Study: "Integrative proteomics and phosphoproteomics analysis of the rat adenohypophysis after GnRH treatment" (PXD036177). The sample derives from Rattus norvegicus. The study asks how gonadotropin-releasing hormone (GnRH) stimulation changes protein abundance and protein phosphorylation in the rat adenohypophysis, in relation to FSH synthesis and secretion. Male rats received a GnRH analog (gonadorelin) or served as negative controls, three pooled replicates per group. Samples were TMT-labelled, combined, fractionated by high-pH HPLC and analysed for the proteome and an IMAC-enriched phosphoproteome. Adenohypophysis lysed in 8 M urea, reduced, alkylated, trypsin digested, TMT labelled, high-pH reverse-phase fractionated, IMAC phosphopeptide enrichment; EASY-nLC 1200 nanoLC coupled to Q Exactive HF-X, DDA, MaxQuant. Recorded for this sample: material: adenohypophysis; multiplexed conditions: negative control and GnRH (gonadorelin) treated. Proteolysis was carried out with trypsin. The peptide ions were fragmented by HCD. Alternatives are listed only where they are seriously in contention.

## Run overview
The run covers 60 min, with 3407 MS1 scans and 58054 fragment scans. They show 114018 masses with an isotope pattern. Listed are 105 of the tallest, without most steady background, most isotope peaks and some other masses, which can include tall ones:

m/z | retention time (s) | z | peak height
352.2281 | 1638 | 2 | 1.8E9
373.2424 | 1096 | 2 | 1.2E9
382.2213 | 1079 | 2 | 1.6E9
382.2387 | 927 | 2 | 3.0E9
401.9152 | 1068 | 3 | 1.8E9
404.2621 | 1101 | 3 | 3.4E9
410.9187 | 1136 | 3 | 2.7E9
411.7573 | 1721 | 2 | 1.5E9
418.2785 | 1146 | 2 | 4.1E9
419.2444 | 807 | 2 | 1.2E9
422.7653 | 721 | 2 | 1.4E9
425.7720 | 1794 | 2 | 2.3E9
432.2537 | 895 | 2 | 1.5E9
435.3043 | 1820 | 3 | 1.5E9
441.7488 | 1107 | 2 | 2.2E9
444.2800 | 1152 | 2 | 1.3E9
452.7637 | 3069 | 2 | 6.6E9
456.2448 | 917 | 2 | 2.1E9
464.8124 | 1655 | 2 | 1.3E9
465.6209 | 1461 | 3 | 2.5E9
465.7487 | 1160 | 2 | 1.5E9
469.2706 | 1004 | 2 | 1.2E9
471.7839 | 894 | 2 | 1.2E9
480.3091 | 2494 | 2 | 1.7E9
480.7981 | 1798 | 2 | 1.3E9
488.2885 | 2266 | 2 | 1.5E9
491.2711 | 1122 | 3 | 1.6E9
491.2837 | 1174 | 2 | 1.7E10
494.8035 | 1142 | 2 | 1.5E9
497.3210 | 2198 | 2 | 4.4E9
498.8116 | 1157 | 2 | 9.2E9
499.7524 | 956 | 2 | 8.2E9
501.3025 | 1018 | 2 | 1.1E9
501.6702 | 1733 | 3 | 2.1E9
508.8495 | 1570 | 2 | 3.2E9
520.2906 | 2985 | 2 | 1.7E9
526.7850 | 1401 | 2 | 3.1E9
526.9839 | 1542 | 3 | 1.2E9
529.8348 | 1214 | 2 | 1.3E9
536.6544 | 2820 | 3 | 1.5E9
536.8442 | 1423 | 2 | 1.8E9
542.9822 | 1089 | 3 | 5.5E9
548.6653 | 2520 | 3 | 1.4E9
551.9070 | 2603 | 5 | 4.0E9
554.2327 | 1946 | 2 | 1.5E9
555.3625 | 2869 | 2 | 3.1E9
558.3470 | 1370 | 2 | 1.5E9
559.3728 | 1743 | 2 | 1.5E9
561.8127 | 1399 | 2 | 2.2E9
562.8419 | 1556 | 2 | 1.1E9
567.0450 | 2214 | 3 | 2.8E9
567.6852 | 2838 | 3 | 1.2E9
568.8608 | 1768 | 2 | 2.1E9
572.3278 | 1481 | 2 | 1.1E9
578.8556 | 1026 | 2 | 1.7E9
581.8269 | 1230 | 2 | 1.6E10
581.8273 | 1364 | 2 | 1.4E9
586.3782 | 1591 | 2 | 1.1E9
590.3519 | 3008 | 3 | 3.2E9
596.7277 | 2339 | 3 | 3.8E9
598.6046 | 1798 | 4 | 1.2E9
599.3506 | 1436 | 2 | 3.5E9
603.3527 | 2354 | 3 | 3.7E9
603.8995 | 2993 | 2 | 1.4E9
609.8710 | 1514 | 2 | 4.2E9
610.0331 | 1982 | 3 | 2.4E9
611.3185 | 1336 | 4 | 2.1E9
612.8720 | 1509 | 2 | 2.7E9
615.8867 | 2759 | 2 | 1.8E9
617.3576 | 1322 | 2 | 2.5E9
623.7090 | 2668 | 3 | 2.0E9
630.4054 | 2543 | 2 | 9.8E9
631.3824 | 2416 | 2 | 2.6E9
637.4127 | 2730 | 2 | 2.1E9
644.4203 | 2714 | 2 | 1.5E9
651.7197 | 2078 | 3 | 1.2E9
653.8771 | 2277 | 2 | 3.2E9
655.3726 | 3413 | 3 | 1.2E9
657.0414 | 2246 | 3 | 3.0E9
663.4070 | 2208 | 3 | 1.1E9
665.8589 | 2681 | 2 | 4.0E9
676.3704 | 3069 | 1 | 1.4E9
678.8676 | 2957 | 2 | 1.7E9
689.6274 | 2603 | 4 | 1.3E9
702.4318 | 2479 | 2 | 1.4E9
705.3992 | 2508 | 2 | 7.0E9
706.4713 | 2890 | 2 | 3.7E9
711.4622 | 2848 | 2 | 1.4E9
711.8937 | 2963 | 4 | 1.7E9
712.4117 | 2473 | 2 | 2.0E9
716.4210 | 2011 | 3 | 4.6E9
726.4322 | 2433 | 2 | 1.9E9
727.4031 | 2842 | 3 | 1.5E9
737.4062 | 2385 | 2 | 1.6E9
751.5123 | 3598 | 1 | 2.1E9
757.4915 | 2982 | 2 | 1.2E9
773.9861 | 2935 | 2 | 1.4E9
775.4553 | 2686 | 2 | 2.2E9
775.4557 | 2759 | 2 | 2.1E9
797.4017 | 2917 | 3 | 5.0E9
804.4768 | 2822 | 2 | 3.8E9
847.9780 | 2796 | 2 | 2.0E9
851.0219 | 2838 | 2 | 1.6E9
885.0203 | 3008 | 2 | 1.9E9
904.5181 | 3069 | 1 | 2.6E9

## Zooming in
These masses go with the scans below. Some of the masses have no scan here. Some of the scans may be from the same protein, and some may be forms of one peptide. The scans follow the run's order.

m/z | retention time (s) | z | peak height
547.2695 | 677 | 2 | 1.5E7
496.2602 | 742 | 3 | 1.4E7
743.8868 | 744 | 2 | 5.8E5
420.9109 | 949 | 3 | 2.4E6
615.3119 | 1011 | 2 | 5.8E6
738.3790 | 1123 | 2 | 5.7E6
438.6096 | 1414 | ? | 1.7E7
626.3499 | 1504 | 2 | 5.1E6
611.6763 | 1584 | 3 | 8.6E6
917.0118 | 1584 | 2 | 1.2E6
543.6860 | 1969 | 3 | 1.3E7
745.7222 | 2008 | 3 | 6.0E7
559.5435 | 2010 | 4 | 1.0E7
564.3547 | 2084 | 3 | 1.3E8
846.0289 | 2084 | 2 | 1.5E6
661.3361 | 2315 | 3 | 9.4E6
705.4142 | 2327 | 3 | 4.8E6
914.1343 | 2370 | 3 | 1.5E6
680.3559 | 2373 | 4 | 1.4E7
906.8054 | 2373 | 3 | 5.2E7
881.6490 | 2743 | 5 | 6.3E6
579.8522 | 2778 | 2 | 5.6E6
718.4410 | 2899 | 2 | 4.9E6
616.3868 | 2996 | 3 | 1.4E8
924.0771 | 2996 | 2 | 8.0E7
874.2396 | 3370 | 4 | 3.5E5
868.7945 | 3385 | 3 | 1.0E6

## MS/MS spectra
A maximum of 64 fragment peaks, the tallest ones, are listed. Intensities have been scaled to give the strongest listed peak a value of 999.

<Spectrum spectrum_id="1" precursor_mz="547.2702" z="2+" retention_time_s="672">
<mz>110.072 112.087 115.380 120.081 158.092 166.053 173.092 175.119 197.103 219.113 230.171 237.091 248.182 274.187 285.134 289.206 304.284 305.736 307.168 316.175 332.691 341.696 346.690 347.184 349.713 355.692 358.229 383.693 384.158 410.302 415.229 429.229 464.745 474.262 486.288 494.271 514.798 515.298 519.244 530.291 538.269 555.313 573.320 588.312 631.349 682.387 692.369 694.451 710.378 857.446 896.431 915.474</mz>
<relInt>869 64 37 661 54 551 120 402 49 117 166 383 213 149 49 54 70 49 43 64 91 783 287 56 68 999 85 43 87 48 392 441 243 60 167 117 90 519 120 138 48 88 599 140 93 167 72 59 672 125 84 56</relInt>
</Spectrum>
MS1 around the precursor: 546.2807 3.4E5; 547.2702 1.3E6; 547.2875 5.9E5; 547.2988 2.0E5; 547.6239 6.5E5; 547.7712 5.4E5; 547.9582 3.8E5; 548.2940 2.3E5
Assignment: [TMT6plex]-QQSHFAM[Oxidation] - 99%
Source protein: Poly(rC) binding protein 1 (Pcbp1, A0A8I6AH91)
Ions assigned:
* 110.072 = Imm-H
* 120.081 = Imm-F
* 166.053 = y1
* 173.092 = y2-CH4SO
* 219.113 = int FA
* 230.171 = cleaved tag
* 237.091 = y2
* 285.134 = int HF
* 346.690 = b4-H2O++
* 355.692 = b4++
* 358.229 = b1
* 384.158 = y3
* 429.229 = b5++
* 464.745 = b6++
* 486.288 = b2
* 555.313 = b3-H2O
* 573.320 = b3
* 682.387 = a4
* 692.369 = b4-H2O
* 710.378 = b4
* 857.446 = b5

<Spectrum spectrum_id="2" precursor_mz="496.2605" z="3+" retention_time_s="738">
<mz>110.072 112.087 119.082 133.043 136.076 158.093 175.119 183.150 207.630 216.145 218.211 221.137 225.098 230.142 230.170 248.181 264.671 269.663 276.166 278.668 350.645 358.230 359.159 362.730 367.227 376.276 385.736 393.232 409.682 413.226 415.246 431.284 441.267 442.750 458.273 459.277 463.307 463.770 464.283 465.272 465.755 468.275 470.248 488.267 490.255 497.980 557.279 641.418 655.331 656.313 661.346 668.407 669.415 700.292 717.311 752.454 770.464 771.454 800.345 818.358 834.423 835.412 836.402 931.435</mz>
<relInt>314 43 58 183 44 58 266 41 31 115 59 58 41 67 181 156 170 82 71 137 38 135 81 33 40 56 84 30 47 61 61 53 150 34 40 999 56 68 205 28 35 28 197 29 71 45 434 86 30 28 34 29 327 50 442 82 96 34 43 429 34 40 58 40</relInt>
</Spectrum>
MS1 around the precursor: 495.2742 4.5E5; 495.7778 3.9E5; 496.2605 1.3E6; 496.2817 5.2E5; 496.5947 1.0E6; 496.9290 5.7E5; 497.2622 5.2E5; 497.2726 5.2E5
Assignment: [TMT6plex]-QTPLTC[Carbamidomethyl]SGHTR - 99%
Source protein: Serine-threonine kinase receptor-associated protein (Strap, Q5XIG8)
Ions assigned:
* 110.072 = Imm-H
* 112.087 = Imm-R-NH3
* 133.043 = Imm-C(cam)
* 158.093 = y1-NH3
* 175.119 = y1
* 230.170 = cleaved tag
* 276.166 = y2
* 350.645 = y6-NH3++
* 358.230 = b1
* 359.159 = y6++
* 409.682 = y7++
* 413.226 = y3
* 431.284 = a2
* 441.267 = b2-H2O
* 459.277 = b2
* 470.248 = y4
* 490.255 = precursor-H2O+++
* 557.279 = y5
* 641.418 = a4
* 669.415 = b4
* 717.311 = y6
* 752.454 = b5-H2O
* 770.464 = b5
* 800.345 = y7-H2O
* 818.358 = y7
* 931.435 = y8

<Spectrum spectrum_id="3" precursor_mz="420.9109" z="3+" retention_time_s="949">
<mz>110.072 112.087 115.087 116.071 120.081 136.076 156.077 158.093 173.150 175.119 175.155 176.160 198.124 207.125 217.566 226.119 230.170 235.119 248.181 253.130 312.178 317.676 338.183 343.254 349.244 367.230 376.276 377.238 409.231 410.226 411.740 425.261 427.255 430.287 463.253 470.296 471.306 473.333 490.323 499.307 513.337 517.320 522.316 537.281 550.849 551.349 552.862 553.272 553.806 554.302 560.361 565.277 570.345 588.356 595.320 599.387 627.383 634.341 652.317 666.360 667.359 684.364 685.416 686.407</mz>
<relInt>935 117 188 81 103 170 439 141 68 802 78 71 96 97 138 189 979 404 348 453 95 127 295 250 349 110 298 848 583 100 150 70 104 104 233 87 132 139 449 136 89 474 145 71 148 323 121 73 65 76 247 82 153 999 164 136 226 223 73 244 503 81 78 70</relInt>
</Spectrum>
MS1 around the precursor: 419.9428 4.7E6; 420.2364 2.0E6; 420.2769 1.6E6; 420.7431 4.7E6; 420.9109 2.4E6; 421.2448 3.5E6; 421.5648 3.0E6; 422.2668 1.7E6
Assignment: [TMT6plex]-LFHPQPHR - 99%
Source protein: Eukaryotic translation initiation factor 2-alpha kinase 3 (Eif2ak3, Q9Z1Z1)
Ions assigned:
* 110.072 = Imm-H
* 112.087 = Imm-R-NH3
* 120.081 = Imm-F
* 158.093 = y1-NH3
* 175.119 = y1
* 230.170 = cleaved tag
* 312.178 = y2
* 317.676 = y5++
* 343.254 = b1
* 409.231 = y3
* 490.323 = b2
* 599.387 = a3
* 627.383 = b3
* 634.341 = y5

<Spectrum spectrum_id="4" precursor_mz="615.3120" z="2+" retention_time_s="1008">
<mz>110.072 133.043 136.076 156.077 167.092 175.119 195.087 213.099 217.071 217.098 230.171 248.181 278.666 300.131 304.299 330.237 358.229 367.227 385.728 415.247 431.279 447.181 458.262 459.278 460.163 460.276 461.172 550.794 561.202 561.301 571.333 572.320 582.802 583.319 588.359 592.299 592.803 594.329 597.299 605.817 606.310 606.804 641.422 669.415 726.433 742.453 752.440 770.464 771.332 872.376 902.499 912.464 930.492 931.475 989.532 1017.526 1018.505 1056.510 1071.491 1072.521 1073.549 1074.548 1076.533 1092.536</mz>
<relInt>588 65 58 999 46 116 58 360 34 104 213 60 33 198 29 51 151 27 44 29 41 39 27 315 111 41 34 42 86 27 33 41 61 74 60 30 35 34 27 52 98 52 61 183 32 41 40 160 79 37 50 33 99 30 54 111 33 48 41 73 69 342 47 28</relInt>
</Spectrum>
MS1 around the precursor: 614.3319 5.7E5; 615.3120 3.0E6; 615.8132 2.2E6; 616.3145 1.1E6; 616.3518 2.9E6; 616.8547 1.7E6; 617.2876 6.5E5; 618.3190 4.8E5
Relative to scan 2, the neutral mass is about 257.15 Da lighter. The peaks in common include scan 2's b1, b2, b4 and b5. Shifted by that mass: that scan's y3 to 156.077 (y1 here), y4 to 213.099 (y2 here), y5 to 300.131 (y3 here), y6 to 460.163 (y4 here).
Assignment: [TMT6plex]-QTPLTC[Carbamidomethyl]SGH - 99%
Source protein: Serine-threonine kinase receptor-associated protein (Strap, Q5XIG8)
Ions assigned:
* 110.072 = Imm-H
* 133.043 = Imm-C(cam)
* 156.077 = y1
* 195.087 = y2-H2O
* 213.099 = y2
* 230.171 = cleaved tag
* 300.131 = y3
* 330.237 = a1
* 358.229 = b1
* 431.279 = a2
* 459.278 = b2
* 460.163 = y4
* 606.310 = precursor-H2O++
* 606.804 = precursor-NH3++
* 641.422 = a4
* 669.415 = b4
* 770.464 = b5
* 902.499 = a6
* 930.492 = b6
* 989.532 = a7
* 1017.526 = b7
* 1074.548 = b8

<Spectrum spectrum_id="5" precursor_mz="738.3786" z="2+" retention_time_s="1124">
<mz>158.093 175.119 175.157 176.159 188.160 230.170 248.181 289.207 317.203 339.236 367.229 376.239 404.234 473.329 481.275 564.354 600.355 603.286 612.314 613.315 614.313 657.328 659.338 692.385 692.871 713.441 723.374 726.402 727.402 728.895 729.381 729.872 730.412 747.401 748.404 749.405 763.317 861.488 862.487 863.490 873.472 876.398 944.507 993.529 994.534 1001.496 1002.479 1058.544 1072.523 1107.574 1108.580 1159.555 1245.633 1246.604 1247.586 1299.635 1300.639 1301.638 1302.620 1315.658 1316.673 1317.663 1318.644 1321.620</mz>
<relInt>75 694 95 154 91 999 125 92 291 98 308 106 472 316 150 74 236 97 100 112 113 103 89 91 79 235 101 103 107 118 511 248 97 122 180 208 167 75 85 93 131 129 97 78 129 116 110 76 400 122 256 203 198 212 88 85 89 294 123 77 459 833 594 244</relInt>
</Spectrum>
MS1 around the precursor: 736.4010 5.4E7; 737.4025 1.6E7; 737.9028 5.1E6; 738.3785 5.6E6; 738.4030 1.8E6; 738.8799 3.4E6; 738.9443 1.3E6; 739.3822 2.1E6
Assignment: [TMT6plex]-SSPVIC[Carbamidomethyl]AGGQDR - 99%
Source protein: Poly(rC) binding protein 1 (Pcbp1, A0A8I6AH91)
Ions assigned:
* 158.093 = y1-NH3
* 175.119 = y1
* 230.170 = cleaved tag
* 289.207 = a1
* 317.203 = b1
* 376.239 = a2
* 404.234 = b2
* 600.355 = b4
* 603.286 = y6
* 713.441 = b5
* 729.381 = precursor-H2O++
* 729.872 = precursor-NH3++
* 763.317 = y7
* 873.472 = b6
* 876.398 = y8
* 944.507 = b7
* 1058.544 = b9
* 1072.523 = y10
* 1159.555 = y11
* 1301.638 = b11

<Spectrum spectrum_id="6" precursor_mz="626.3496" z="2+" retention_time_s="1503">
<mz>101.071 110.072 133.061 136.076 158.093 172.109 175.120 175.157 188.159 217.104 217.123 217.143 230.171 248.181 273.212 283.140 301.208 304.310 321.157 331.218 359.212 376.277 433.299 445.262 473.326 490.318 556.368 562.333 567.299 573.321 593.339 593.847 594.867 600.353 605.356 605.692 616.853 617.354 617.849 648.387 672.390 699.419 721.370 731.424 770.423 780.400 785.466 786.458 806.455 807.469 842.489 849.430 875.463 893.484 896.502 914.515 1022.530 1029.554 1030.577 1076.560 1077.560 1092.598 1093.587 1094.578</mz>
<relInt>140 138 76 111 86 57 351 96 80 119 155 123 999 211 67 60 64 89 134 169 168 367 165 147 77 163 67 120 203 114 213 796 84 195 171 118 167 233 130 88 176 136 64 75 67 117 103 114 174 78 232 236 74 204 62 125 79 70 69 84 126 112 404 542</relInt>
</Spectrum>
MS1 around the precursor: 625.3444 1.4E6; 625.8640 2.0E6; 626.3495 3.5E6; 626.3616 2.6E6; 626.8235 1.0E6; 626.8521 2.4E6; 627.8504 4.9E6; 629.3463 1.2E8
Assignment: [TMT6plex]-EIQVSQYR - 99%
Source protein: REST corepressor 2 (Rcor2, Q5FWT8)
Ions assigned:
* 101.071 = Imm-Q
* 136.076 = Imm-Y
* 158.093 = y1-NH3
* 175.120 = y1
* 230.171 = cleaved tag
* 321.157 = y2-NH3
* 331.218 = a1
* 359.212 = b1
* 600.353 = b3
* 617.354 = precursor-H2O++
* 699.419 = b4
* 780.400 = y6
* 786.458 = b5
* 875.463 = y7-H2O
* 893.484 = y7
* 896.502 = b6-H2O
* 914.515 = b6
* 1077.560 = b7

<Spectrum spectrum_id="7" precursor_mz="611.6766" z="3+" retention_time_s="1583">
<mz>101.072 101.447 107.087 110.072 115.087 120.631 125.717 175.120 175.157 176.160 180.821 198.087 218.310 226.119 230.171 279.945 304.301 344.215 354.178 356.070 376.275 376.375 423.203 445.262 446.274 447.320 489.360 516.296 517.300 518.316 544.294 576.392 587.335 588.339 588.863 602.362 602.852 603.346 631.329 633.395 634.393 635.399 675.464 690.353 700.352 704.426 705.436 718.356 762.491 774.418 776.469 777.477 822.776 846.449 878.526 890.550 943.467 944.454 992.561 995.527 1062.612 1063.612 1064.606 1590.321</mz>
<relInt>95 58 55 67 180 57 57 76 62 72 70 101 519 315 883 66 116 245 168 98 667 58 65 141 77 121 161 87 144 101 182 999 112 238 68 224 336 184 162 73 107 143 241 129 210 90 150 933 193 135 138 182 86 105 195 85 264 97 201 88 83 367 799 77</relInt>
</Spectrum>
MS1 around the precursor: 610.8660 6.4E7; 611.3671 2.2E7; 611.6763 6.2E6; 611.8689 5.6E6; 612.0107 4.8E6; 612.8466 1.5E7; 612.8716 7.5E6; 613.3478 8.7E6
Assignment: [TMT6plex]-AQDSSPQQSVSLK[TMT6plex] - 99%
Source protein: Deoxynucleotidyltransferase, terminal, interacting protein 2 (Dnttip2, D3ZHM7)
Ions assigned:
* 101.072 = Imm-Q
* 230.171 = cleaved tag
* 354.178 = int PQQ
* 376.275 = y1
* 489.360 = y2
* 516.296 = a3
* 544.294 = b3
* 576.392 = y3
* 631.329 = b4
* 675.464 = y4
* 700.352 = b5-H2O
* 718.356 = b5
* 762.491 = y5
* 890.550 = y6
* 943.467 = b7

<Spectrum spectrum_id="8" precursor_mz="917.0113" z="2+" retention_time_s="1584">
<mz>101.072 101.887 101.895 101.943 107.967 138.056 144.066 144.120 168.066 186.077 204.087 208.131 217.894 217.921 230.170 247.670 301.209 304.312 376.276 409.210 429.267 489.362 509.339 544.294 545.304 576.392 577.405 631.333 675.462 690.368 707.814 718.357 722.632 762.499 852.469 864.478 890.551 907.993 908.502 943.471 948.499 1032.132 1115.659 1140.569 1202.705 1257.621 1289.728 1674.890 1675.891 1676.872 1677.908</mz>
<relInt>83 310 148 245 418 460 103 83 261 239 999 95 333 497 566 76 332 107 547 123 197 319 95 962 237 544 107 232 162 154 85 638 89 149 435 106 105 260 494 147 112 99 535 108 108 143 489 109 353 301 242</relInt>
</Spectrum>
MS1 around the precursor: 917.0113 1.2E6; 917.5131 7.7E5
The same neutral mass as scan 7, at another charge and at about the same time. The peaks in common include that scan's b5, b7, y1, y2, y3, y4, y5 and y6.
Assignment: [TMT6plex]-AQDSSPQQSVSLK[TMT6plex] - 99%
Source protein: Deoxynucleotidyltransferase, terminal, interacting protein 2 (Dnttip2, D3ZHM7)
Ions assigned:
* 101.072 = Imm-Q
* 230.170 = cleaved tag
* 301.209 = b1
* 376.276 = y1
* 429.267 = b2
* 489.362 = y2
* 544.294 = b3
* 576.392 = y3
* 631.333 = b4
* 675.462 = y4
* 690.368 = a5
* 718.357 = b5
* 762.499 = y5
* 890.551 = y6
* 907.993 = precursor-H2O++
* 908.502 = precursor-NH3++
* 943.471 = b7
* 1115.659 = y8
* 1202.705 = y9
* 1257.621 = b10
* 1289.728 = y10

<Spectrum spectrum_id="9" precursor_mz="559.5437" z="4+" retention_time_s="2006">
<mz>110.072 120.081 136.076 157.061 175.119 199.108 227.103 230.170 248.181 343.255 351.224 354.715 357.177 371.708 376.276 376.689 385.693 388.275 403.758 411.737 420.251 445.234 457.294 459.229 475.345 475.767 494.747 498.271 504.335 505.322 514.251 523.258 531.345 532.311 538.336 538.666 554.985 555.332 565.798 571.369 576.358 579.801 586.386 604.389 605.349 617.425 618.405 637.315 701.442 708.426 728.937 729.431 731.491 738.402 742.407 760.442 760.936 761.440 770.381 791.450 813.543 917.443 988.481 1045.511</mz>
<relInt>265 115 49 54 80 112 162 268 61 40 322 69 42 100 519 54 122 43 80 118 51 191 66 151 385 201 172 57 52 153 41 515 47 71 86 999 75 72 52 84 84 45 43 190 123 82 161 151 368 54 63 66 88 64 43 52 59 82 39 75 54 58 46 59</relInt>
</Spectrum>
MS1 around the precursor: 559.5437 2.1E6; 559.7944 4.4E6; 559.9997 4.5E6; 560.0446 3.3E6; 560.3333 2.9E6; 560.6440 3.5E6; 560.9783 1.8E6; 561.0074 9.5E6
Assignment: [TMT6plex]-MHGGTGFAGIDSSSPEVK[TMT6plex] - 99%
Source protein: Poly(rC) binding protein 1 (Pcbp1, A0A8I6AH91)
Ions assigned:
* 110.072 = Imm-H
* 120.081 = Imm-F
* 199.108 = int PE-CO
* 227.103 = int PE
* 230.170 = cleaved tag
* 351.224 = y4++
* 357.177 = int AGID
* 376.276 = y1
* 376.689 = b6-H2O++
* 385.693 = b6++
* 459.229 = b7++
* 475.345 = y2
* 494.747 = b8++
* 498.271 = b2
* 514.251 = b9-H2O++
* 523.258 = b9++
* 579.801 = b10++
* 604.389 = y3
* 637.315 = b11++
* 701.442 = y4
* 770.381 = b6
* 917.443 = b7
* 988.481 = b8
* 1045.511 = b9

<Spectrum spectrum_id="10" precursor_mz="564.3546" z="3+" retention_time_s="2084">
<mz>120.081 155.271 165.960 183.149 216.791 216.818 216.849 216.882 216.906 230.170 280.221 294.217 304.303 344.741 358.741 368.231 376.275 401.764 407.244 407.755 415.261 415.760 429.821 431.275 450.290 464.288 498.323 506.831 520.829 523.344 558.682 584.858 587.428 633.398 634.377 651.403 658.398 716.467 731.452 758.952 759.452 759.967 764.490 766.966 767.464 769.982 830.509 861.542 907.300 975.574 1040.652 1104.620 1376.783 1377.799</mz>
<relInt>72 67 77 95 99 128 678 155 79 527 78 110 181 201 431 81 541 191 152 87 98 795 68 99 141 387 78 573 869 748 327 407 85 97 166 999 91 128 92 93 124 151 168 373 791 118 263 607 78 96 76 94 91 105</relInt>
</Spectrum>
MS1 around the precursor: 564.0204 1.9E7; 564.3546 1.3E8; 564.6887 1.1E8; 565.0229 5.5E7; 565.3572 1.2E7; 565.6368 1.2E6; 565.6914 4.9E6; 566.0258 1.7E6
Assignment: [TMT6plex]-K[TMT6plex]ENPLQFK[TMT6plex] - 99%
Source protein: Radixin (Rdx, Q5PQK5)
Ions assigned:
* 120.081 = Imm-F
* 230.170 = cleaved tag
* 294.217 = b1++
* 358.741 = b2++
* 376.275 = y1
* 407.244 = b3-NH3++
* 415.760 = b3++
* 431.275 = y5++
* 464.288 = b4++
* 520.829 = b5++
* 523.344 = y2
* 558.682 = precursor-NH3+++
* 584.858 = b6++
* 587.428 = b1
* 634.377 = y3-NH3
* 651.403 = y3
* 658.398 = b7++
* 716.467 = b2
* 764.490 = y4
* 830.509 = b3
* 861.542 = y5
* 975.574 = y6
* 1040.652 = b5
* 1104.620 = y7

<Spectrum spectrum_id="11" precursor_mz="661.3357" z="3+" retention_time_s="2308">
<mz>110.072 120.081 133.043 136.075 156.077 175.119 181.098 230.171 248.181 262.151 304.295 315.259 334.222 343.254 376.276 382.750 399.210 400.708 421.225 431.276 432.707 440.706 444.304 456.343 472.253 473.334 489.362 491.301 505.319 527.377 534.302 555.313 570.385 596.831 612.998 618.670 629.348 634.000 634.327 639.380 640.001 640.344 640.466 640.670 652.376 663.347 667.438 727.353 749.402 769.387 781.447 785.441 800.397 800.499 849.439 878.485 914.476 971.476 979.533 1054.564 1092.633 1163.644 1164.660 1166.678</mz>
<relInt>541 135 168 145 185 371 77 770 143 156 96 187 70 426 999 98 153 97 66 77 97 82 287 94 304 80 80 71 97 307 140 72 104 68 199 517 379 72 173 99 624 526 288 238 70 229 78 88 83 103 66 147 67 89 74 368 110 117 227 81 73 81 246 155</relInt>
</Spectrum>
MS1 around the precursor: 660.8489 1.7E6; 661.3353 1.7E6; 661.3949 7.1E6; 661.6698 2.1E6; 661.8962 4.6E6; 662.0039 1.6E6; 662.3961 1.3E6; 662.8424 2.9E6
Assignment: [TMT6plex]-ILALC[Carbamidomethyl]M[Oxidation]GNHELYM[Oxidation]R - 99%
Source protein: Radixin (Rdx, Q5PQK5)
Ions assigned:
* 110.072 = Imm-H
* 133.043 = Imm-C(cam)
* 136.075 = Imm-Y
* 175.119 = y1
* 230.171 = cleaved tag
* 315.259 = a1
* 343.254 = b1
* 400.708 = y6-CH4SO++
* 421.225 = y3-CH4SO
* 432.707 = y6++
* 456.343 = b2
* 527.377 = b3
* 640.466 = b4
* 727.353 = y5
* 749.402 = b11++
* 800.499 = b5
* 971.476 = y8-CH4SO

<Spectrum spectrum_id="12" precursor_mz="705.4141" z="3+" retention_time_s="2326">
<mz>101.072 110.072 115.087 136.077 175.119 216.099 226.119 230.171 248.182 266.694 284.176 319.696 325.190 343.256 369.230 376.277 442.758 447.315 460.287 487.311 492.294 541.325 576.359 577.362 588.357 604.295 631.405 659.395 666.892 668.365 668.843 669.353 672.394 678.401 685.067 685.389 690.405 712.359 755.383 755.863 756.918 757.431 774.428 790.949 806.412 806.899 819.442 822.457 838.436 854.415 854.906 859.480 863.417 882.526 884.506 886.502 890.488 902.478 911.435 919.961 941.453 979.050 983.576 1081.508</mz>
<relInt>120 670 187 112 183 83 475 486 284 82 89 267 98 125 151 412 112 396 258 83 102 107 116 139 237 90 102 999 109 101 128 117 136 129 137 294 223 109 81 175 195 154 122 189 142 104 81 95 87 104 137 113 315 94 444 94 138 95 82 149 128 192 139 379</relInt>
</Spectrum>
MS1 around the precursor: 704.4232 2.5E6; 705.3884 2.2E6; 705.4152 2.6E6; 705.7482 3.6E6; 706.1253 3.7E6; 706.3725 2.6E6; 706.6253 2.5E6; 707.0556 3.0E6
Assignment: [TMT6plex]-LQGSGPLVLTEEEK[TMT6plex]R - 50% / another sequence or form - 50%
Source protein: Cyclic AMP-responsive element-binding protein 3-like protein 2 (Creb3l2, Q6QDP7), if the peptide is right
Ions assigned:
* 101.072 = Imm-Q
* 175.119 = y1
* 230.171 = cleaved tag
* 266.694 = y2++
* 343.256 = b1
* 672.394 = b5
* 822.457 = y13++
* 882.526 = b7
* 886.502 = y14++
* 902.478 = y5-NH3

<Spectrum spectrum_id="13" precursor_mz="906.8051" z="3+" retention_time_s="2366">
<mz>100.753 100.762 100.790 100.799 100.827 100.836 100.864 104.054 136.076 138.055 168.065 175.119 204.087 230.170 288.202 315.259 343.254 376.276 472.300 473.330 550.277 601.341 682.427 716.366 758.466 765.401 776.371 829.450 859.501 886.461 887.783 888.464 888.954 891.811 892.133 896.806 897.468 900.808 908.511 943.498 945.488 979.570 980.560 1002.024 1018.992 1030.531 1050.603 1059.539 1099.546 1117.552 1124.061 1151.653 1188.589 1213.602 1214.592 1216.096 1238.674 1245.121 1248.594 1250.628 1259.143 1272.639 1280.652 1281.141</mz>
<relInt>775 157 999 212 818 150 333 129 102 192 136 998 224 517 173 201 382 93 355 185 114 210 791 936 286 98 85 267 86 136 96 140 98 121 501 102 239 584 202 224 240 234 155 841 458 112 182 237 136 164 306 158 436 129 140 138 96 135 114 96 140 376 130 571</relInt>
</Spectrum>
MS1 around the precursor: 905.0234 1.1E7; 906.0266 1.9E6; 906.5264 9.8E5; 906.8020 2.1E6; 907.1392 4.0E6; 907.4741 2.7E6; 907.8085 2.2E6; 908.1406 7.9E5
Assignment: [TMT6plex]-LEEDINSSMTNSTAASRPPVTLR - 99%
Source protein: Poly(rC) binding protein 1 (Pcbp1, A0A8I6AH91)
Ions assigned:
* 104.054 = Imm-M
* 175.119 = y1
* 230.170 = cleaved tag
* 288.202 = y2
* 315.259 = a1
* 343.254 = b1
* 472.300 = b2
* 601.341 = b3
* 682.427 = y6
* 716.366 = b4
* 829.450 = b5
* 888.464 = y17++
* 900.808 = precursor-H2O+++
* 943.498 = b6
* 945.488 = y18++
* 979.570 = y9-NH3
* 1002.024 = y19++
* 1018.992 = b17++
* 1030.531 = b7
* 1050.603 = y10-NH3
* 1059.539 = y20++
* 1099.546 = b8-H2O
* 1117.552 = b8
* 1124.061 = y21++
* 1151.653 = y11-NH3
* 1188.589 = y22++
* 1216.096 = b21++
* 1238.674 = y12-NH3
* 1248.594 = b9
* 1272.639 = b22++

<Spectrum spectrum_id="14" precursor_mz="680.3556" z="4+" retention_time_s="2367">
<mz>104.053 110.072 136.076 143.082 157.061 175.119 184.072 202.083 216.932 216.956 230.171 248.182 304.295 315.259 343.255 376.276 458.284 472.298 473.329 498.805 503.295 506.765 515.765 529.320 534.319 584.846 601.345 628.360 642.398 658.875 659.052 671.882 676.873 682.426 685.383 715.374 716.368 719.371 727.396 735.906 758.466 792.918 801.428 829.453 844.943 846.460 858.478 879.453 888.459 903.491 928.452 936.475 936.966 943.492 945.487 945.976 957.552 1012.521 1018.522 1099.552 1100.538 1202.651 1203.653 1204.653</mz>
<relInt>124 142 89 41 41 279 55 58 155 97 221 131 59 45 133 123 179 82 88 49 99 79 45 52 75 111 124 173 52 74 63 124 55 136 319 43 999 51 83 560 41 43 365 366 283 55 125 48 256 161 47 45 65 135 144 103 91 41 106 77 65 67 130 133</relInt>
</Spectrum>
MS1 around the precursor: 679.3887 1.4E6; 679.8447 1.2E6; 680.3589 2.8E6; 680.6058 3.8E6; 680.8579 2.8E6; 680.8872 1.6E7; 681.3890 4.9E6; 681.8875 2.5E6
Same neutral mass as scan 13, in a different charge state and at about the same time. Recurring here: that scan's b3, b4, b5, b6, y1, y6, y17++ and y18++.
Assignment: [TMT6plex]-LEEDINSSMTNSTAASRPPVTLR - 99%
Source protein: Poly(rC) binding protein 1 (Pcbp1, A0A8I6AH91)
Ions assigned:
* 104.053 = Imm-M
* 143.082 = int AA
* 175.119 = y1
* 184.072 = int NS-H2O
* 202.083 = int NS
* 230.171 = cleaved tag
* 315.259 = a1
* 343.255 = b1
* 472.298 = b2
* 498.805 = y9++
* 534.319 = y10++
* 584.846 = y11++
* 601.345 = b3
* 628.360 = y12++
* 676.873 = y13-NH3++
* 682.426 = y6
* 685.383 = y13++
* 716.368 = b4
* 727.396 = y14-NH3++
* 735.906 = y14++
* 792.918 = y15-NH3++
* 801.428 = y15++
* 829.453 = b5
* 844.943 = y16++
* 879.453 = y17-H2O++
* 888.459 = y17++
* 936.475 = y18-H2O++
* 936.966 = y18-NH3++
* 943.492 = b6
* 945.487 = y18++
* 1012.521 = b7-H2O
* 1099.552 = b8-H2O
* 1100.538 = b8-NH3
Likely interfering peptide: [TMT6plex]-IDALSEVTQR/2 at m/z 680.89, with b2 458.284, y4 503.295, b3 529.320, y6 719.371, b6 858.478, y8 903.491, b7 957.552, y9 1018.522

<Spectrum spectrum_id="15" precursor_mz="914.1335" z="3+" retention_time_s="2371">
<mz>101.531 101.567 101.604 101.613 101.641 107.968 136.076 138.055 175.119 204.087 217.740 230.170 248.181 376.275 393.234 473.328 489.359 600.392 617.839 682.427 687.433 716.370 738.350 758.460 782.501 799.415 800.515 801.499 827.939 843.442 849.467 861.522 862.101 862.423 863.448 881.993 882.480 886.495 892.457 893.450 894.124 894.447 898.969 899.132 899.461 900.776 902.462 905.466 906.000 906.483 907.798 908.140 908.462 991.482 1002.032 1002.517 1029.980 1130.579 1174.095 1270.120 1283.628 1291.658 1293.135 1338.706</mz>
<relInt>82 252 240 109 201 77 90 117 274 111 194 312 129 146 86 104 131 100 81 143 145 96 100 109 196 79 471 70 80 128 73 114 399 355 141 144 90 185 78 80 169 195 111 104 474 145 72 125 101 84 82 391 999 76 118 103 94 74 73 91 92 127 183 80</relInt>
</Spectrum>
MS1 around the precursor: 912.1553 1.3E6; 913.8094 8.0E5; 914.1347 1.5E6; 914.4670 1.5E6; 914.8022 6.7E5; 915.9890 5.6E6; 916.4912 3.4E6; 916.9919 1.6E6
Assignment: unidentified

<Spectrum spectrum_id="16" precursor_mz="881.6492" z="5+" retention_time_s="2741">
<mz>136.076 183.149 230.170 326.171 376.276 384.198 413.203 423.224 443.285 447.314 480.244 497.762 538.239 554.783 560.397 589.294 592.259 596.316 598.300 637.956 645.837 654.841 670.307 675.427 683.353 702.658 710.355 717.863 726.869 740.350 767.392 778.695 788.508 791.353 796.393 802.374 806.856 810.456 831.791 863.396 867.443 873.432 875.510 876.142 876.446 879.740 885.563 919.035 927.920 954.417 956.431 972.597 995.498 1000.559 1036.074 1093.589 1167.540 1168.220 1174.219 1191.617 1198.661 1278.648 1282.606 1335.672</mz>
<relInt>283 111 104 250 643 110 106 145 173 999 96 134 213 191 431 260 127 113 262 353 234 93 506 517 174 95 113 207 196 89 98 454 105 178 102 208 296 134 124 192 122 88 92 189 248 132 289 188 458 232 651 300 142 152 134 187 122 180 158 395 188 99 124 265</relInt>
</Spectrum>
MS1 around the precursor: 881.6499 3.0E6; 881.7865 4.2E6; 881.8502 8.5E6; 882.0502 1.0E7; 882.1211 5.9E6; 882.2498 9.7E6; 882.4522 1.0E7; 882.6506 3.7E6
Assignment: [TMT6plex]-C[Carbamidomethyl]SDAAGYPHATHDLEGPPLDAYSIQGQHTISPLDLAK[TMT6plex] - 99%
Source protein: Poly(rC) binding protein 1 (Pcbp1, A0A8I6AH91)
Ions assigned:
* 136.076 = Imm-Y
* 230.170 = cleaved tag
* 326.171 = int PLD
* 376.276 = y1
* 413.203 = int SPLD
* 423.224 = int PPLD
* 443.285 = y6++
* 447.314 = y2
* 538.239 = b13+++
* 560.397 = y3
* 592.259 = b3
* 637.956 = b16+++
* 670.307 = b17+++
* 675.427 = y4
* 702.658 = b18+++
* 740.350 = b19+++
* 778.695 = b20+++
* 788.508 = y5
* 791.353 = b6
* 802.374 = b21+++
* 806.856 = b13++
* 810.456 = y13-NH3++
* 831.791 = y21+++
* 863.396 = b14++
* 875.510 = y14++
* 885.563 = y6
* 927.920 = b15++
* 954.417 = b7
* 956.431 = b16++
* 972.597 = y7
* 1000.559 = y16++
* 1036.074 = y17++
* 1093.589 = y18++
* 1167.540 = b20++
* 1198.661 = y20++

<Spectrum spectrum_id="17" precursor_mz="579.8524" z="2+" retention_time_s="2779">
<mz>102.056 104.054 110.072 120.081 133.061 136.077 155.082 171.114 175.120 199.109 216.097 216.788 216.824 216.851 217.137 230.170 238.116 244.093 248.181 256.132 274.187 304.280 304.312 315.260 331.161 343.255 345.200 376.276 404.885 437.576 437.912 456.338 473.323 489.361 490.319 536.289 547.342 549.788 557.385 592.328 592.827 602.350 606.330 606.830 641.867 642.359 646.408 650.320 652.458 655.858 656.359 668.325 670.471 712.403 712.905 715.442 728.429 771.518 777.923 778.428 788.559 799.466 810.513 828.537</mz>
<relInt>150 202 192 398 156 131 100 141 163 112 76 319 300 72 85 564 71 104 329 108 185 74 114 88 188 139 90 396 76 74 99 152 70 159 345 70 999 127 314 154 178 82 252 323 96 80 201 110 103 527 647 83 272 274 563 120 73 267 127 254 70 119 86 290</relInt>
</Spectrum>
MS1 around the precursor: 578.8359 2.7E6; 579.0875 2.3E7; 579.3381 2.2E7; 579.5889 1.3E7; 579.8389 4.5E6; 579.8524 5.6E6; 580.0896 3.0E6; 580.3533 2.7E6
Assignment: [TMT6plex]-IITLTGPTN - 99%
Source protein: Poly(rC) binding protein 1 (Pcbp1, A0A8I6AH91)
Ions assigned:
* 133.061 = y1
* 216.097 = y2-H2O
* 230.170 = cleaved tag
* 315.260 = a1
* 331.161 = y3
* 343.255 = b1
* 456.338 = b2
* 557.385 = b3
* 652.458 = b4-H2O
* 670.471 = b4
* 771.518 = b5
* 828.537 = b6

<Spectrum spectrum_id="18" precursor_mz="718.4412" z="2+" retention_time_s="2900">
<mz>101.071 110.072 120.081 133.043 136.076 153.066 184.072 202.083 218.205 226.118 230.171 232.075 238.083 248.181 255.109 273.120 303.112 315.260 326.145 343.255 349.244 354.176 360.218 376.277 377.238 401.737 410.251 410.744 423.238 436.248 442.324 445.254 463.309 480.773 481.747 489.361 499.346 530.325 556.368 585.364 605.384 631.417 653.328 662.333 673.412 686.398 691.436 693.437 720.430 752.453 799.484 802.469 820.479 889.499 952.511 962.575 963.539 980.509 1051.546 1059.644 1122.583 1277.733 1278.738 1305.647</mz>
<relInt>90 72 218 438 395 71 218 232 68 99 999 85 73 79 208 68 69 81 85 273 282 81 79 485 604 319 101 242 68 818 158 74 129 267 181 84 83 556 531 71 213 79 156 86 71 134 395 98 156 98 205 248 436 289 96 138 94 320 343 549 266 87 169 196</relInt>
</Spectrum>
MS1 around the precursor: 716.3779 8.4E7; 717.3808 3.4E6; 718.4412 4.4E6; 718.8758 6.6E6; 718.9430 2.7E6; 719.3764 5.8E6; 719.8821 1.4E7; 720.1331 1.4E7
Assignment: [TMT6plex]-FPPLFTQK[TMT6plex] - 99%
Source protein: Eukaryotic translation initiation factor 2-alpha kinase 3 (Eif2ak3, Q9Z1Z1)
Ions assigned:
* 101.071 = Imm-Q
* 120.081 = Imm-F
* 230.171 = cleaved tag
* 349.244 = a1
* 376.277 = y1
* 377.238 = b1
* 530.325 = y7++
* 605.384 = y3
* 752.453 = y4
* 1059.644 = y7

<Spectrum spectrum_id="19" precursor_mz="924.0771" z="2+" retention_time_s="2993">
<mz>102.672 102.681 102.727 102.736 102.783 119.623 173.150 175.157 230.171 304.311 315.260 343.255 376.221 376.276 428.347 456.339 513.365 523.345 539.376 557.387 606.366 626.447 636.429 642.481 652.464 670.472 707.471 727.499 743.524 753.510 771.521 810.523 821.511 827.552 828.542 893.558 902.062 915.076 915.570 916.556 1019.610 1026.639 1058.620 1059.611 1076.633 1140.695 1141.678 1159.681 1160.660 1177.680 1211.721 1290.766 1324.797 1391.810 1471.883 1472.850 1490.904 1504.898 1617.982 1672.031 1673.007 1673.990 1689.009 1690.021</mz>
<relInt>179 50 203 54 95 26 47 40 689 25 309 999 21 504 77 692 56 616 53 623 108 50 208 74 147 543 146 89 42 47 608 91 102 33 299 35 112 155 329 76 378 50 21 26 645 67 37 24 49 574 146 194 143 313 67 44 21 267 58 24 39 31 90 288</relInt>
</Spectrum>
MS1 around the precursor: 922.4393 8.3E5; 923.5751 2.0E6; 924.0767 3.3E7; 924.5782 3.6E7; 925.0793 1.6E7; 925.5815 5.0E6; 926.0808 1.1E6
Against scan 17, the neutral mass is about 688.45 Da heavier. Recurring here: that scan's b1, b2, b3, b4, b5 and b6. Moved by the same mass: that scan's y1 to 821.511 (y5 here), y3 to 1019.610 (y7 here).
Assignment: [TMT6plex]-IITLTGPTNAIFK[TMT6plex] - 99%
Source protein: Poly(rC) binding protein 1 (Pcbp1, A0A8I6AH91)
Ions assigned:
* 230.171 = cleaved tag
* 315.260 = a1
* 343.255 = b1
* 376.276 = y1
* 428.347 = a2
* 456.339 = b2
* 523.345 = y2
* 539.376 = b3-H2O
* 557.387 = b3
* 636.429 = y3
* 642.481 = a4
* 652.464 = b4-H2O
* 670.472 = b4
* 707.471 = y4
* 743.524 = a5
* 753.510 = b5-H2O
* 771.521 = b5
* 810.523 = b6-H2O
* 821.511 = y5
* 828.542 = b6
* 915.076 = precursor-H2O++
* 915.570 = precursor-NH3++
* 1019.610 = y7
* 1026.639 = b8
* 1058.620 = y8-H2O
* 1059.611 = y8-NH3
* 1076.633 = y8
* 1140.695 = b9
* 1160.660 = y9-NH3
* 1177.680 = y9
* 1211.721 = b10
* 1290.766 = y10
* 1324.797 = b11
* 1391.810 = y11
* 1471.883 = b12
* 1504.898 = y12

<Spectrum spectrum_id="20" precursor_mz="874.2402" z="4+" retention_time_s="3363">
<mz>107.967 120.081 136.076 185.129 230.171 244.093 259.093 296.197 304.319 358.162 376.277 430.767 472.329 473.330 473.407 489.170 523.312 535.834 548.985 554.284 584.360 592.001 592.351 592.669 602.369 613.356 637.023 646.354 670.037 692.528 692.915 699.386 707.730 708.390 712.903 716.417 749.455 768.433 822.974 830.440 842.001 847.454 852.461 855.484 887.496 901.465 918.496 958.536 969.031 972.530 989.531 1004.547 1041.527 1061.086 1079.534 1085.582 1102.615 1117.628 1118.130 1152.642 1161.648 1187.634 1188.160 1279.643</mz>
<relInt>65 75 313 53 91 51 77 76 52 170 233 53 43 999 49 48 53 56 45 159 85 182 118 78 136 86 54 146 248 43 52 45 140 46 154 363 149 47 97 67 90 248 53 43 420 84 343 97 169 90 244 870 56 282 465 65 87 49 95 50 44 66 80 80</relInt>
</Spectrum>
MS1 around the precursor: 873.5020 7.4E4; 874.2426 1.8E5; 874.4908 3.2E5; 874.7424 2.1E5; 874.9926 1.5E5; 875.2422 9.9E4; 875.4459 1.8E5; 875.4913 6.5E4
Assignment: [TMT6plex]-SGEK[TMT6plex]PLLGGSLM[Oxidation]EYAILSAIAAMNEPK[TMT6plex] - 99%
Source protein: Heterochromatin protein 1-binding protein 3 (Hp1bp3, Q6P747)
Ions assigned:
* 136.076 = Imm-Y
* 185.129 = int AI
* 230.171 = cleaved tag
* 244.093 = int NE
* 376.277 = y1
* 430.767 = b4++
* 473.330 = y2
* 535.834 = b6++
* 584.360 = y3-H2O
* 602.369 = y3
* 692.915 = b10++
* 699.386 = y4-NH3
* 716.417 = y4
* 749.455 = b11++
* 822.974 = b12++
* 830.440 = y5-NH3
* 847.454 = y5
* 852.461 = y14-NH3++
* 887.496 = b13++
* 901.465 = y6-NH3
* 918.496 = y6
* 969.031 = b14++
* 989.531 = y7
* 1004.547 = b15++
* 1061.086 = b16++
* 1085.582 = y8-NH3
* 1102.615 = y8
* 1117.628 = b17++
* 1118.130 = b17++ 13C
* 1152.642 = b18-NH3++
* 1188.160 = b19-NH3++

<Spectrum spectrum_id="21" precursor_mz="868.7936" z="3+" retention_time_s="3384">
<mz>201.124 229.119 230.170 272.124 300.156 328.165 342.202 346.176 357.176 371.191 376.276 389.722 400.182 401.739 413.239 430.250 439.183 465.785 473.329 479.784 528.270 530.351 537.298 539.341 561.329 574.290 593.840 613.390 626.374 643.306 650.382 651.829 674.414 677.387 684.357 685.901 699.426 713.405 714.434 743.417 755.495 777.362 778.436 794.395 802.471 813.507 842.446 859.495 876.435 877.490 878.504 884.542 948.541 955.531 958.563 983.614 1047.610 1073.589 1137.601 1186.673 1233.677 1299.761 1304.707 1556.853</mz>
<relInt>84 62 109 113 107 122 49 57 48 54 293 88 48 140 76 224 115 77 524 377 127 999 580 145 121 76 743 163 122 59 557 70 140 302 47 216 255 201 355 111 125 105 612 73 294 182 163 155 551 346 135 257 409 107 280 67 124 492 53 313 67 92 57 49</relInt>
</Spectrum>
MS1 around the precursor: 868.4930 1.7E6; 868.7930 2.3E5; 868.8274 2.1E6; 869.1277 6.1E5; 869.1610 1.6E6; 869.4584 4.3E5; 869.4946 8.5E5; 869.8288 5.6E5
Assignment: [TMT6plex]-ESMEAVPFTVESLLESSYK[TMT6plex] - 90%
Source protein: Eukaryotic translation initiation factor 2-alpha kinase 3 (Eif2ak3, Q9Z1Z1)
Ions assigned:
* 230.170 = cleaved tag
* 376.276 = y1
* 539.341 = y2
* 626.374 = y3
* 713.405 = y4
* 777.362 = b5
* 842.446 = y5
* 876.435 = b6
* 955.531 = y6

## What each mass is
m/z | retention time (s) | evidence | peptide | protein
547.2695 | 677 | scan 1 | [TMT6plex]-QQSHFAM[Oxidation] | Pcbp1
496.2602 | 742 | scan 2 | [TMT6plex]-QTPLTC[Carbamidomethyl]SGHTR | Strap
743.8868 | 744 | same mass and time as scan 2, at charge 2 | [TMT6plex]-QTPLTC[Carbamidomethyl]SGHTR | Strap
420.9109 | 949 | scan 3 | [TMT6plex]-LFHPQPHR | Eif2ak3
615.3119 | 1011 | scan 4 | [TMT6plex]-QTPLTC[Carbamidomethyl]SGH | Strap
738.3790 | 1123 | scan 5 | [TMT6plex]-SSPVIC[Carbamidomethyl]AGGQDR | Pcbp1
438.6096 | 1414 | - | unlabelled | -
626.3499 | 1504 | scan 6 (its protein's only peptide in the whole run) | [TMT6plex]-EIQVSQYR | Rcor2 (rests on one peptide)
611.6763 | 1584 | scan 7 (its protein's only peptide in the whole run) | [TMT6plex]-AQDSSPQQSVSLK[TMT6plex] | Dnttip2 (rests on one peptide)
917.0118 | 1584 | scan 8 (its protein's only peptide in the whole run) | [TMT6plex]-AQDSSPQQSVSLK[TMT6plex] | Dnttip2 (rests on one peptide)
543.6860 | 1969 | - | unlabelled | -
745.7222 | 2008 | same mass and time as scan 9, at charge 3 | [TMT6plex]-MHGGTGFAGIDSSSPEVK[TMT6plex] | Pcbp1
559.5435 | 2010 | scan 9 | [TMT6plex]-MHGGTGFAGIDSSSPEVK[TMT6plex] | Pcbp1
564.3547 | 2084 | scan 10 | [TMT6plex]-K[TMT6plex]ENPLQFK[TMT6plex] | Rdx
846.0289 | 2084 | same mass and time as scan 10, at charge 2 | [TMT6plex]-K[TMT6plex]ENPLQFK[TMT6plex] | Rdx
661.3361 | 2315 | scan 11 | [TMT6plex]-ILALC[Carbamidomethyl]M[Oxidation]GNHELYM[Oxidation]R | Rdx
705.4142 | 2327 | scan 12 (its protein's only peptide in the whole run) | [TMT6plex]-LQGSGPLVLTEEEK[TMT6plex]R (uncertain) | Creb3l2, if the peptide is right (rests on one peptide)
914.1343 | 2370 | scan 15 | unlabelled | -
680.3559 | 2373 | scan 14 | [TMT6plex]-LEEDINSSMTNSTAASRPPVTLR | Pcbp1
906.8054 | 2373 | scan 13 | [TMT6plex]-LEEDINSSMTNSTAASRPPVTLR | Pcbp1
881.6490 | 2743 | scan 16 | [TMT6plex]-C[Carbamidomethyl]SDAAGYPHATHDLEGPPLDAYSIQGQHTISPLDLAK[TMT6plex] | Pcbp1
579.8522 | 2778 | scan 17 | [TMT6plex]-IITLTGPTN | Pcbp1
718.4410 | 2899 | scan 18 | [TMT6plex]-FPPLFTQK[TMT6plex] | Eif2ak3
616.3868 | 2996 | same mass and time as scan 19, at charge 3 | [TMT6plex]-IITLTGPTNAIFK[TMT6plex] | Pcbp1
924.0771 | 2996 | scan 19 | [TMT6plex]-IITLTGPTNAIFK[TMT6plex] | Pcbp1
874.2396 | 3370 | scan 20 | [TMT6plex]-SGEK[TMT6plex]PLLGGSLM[Oxidation]EYAILSAIAAMNEPK[TMT6plex] | Hp1bp3
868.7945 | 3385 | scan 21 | [TMT6plex]-ESMEAVPFTVESLLESSYK[TMT6plex] | Eif2ak3

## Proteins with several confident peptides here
- Scans 1, 5, 9, 13, 14, 16, 17 and 19: 7 peptides of Poly(rC) binding protein 1 (Pcbp1, A0A8I6AH91). These scans cover residues 58-70, 79-101, 189-237 and 244-268 of its 356 residues.
- Scans 2 and 4: 2 peptides of Serine-threonine kinase receptor-associated protein (Strap, Q5XIG8). These scans cover residues 5-15 of its 350 residues.
- Scans 3, 18 and 21: 3 peptides of Eukaryotic translation initiation factor 2-alpha kinase 3 (Eif2ak3, Q9Z1Z1). These scans cover residues 164-182, 535-542 and 1031-1038 of its 1108 residues.
- Scans 10 and 11: 2 peptides of Radixin (Rdx, Q5PQK5). These scans cover residues 113-120 and 321-334 of its 645 residues.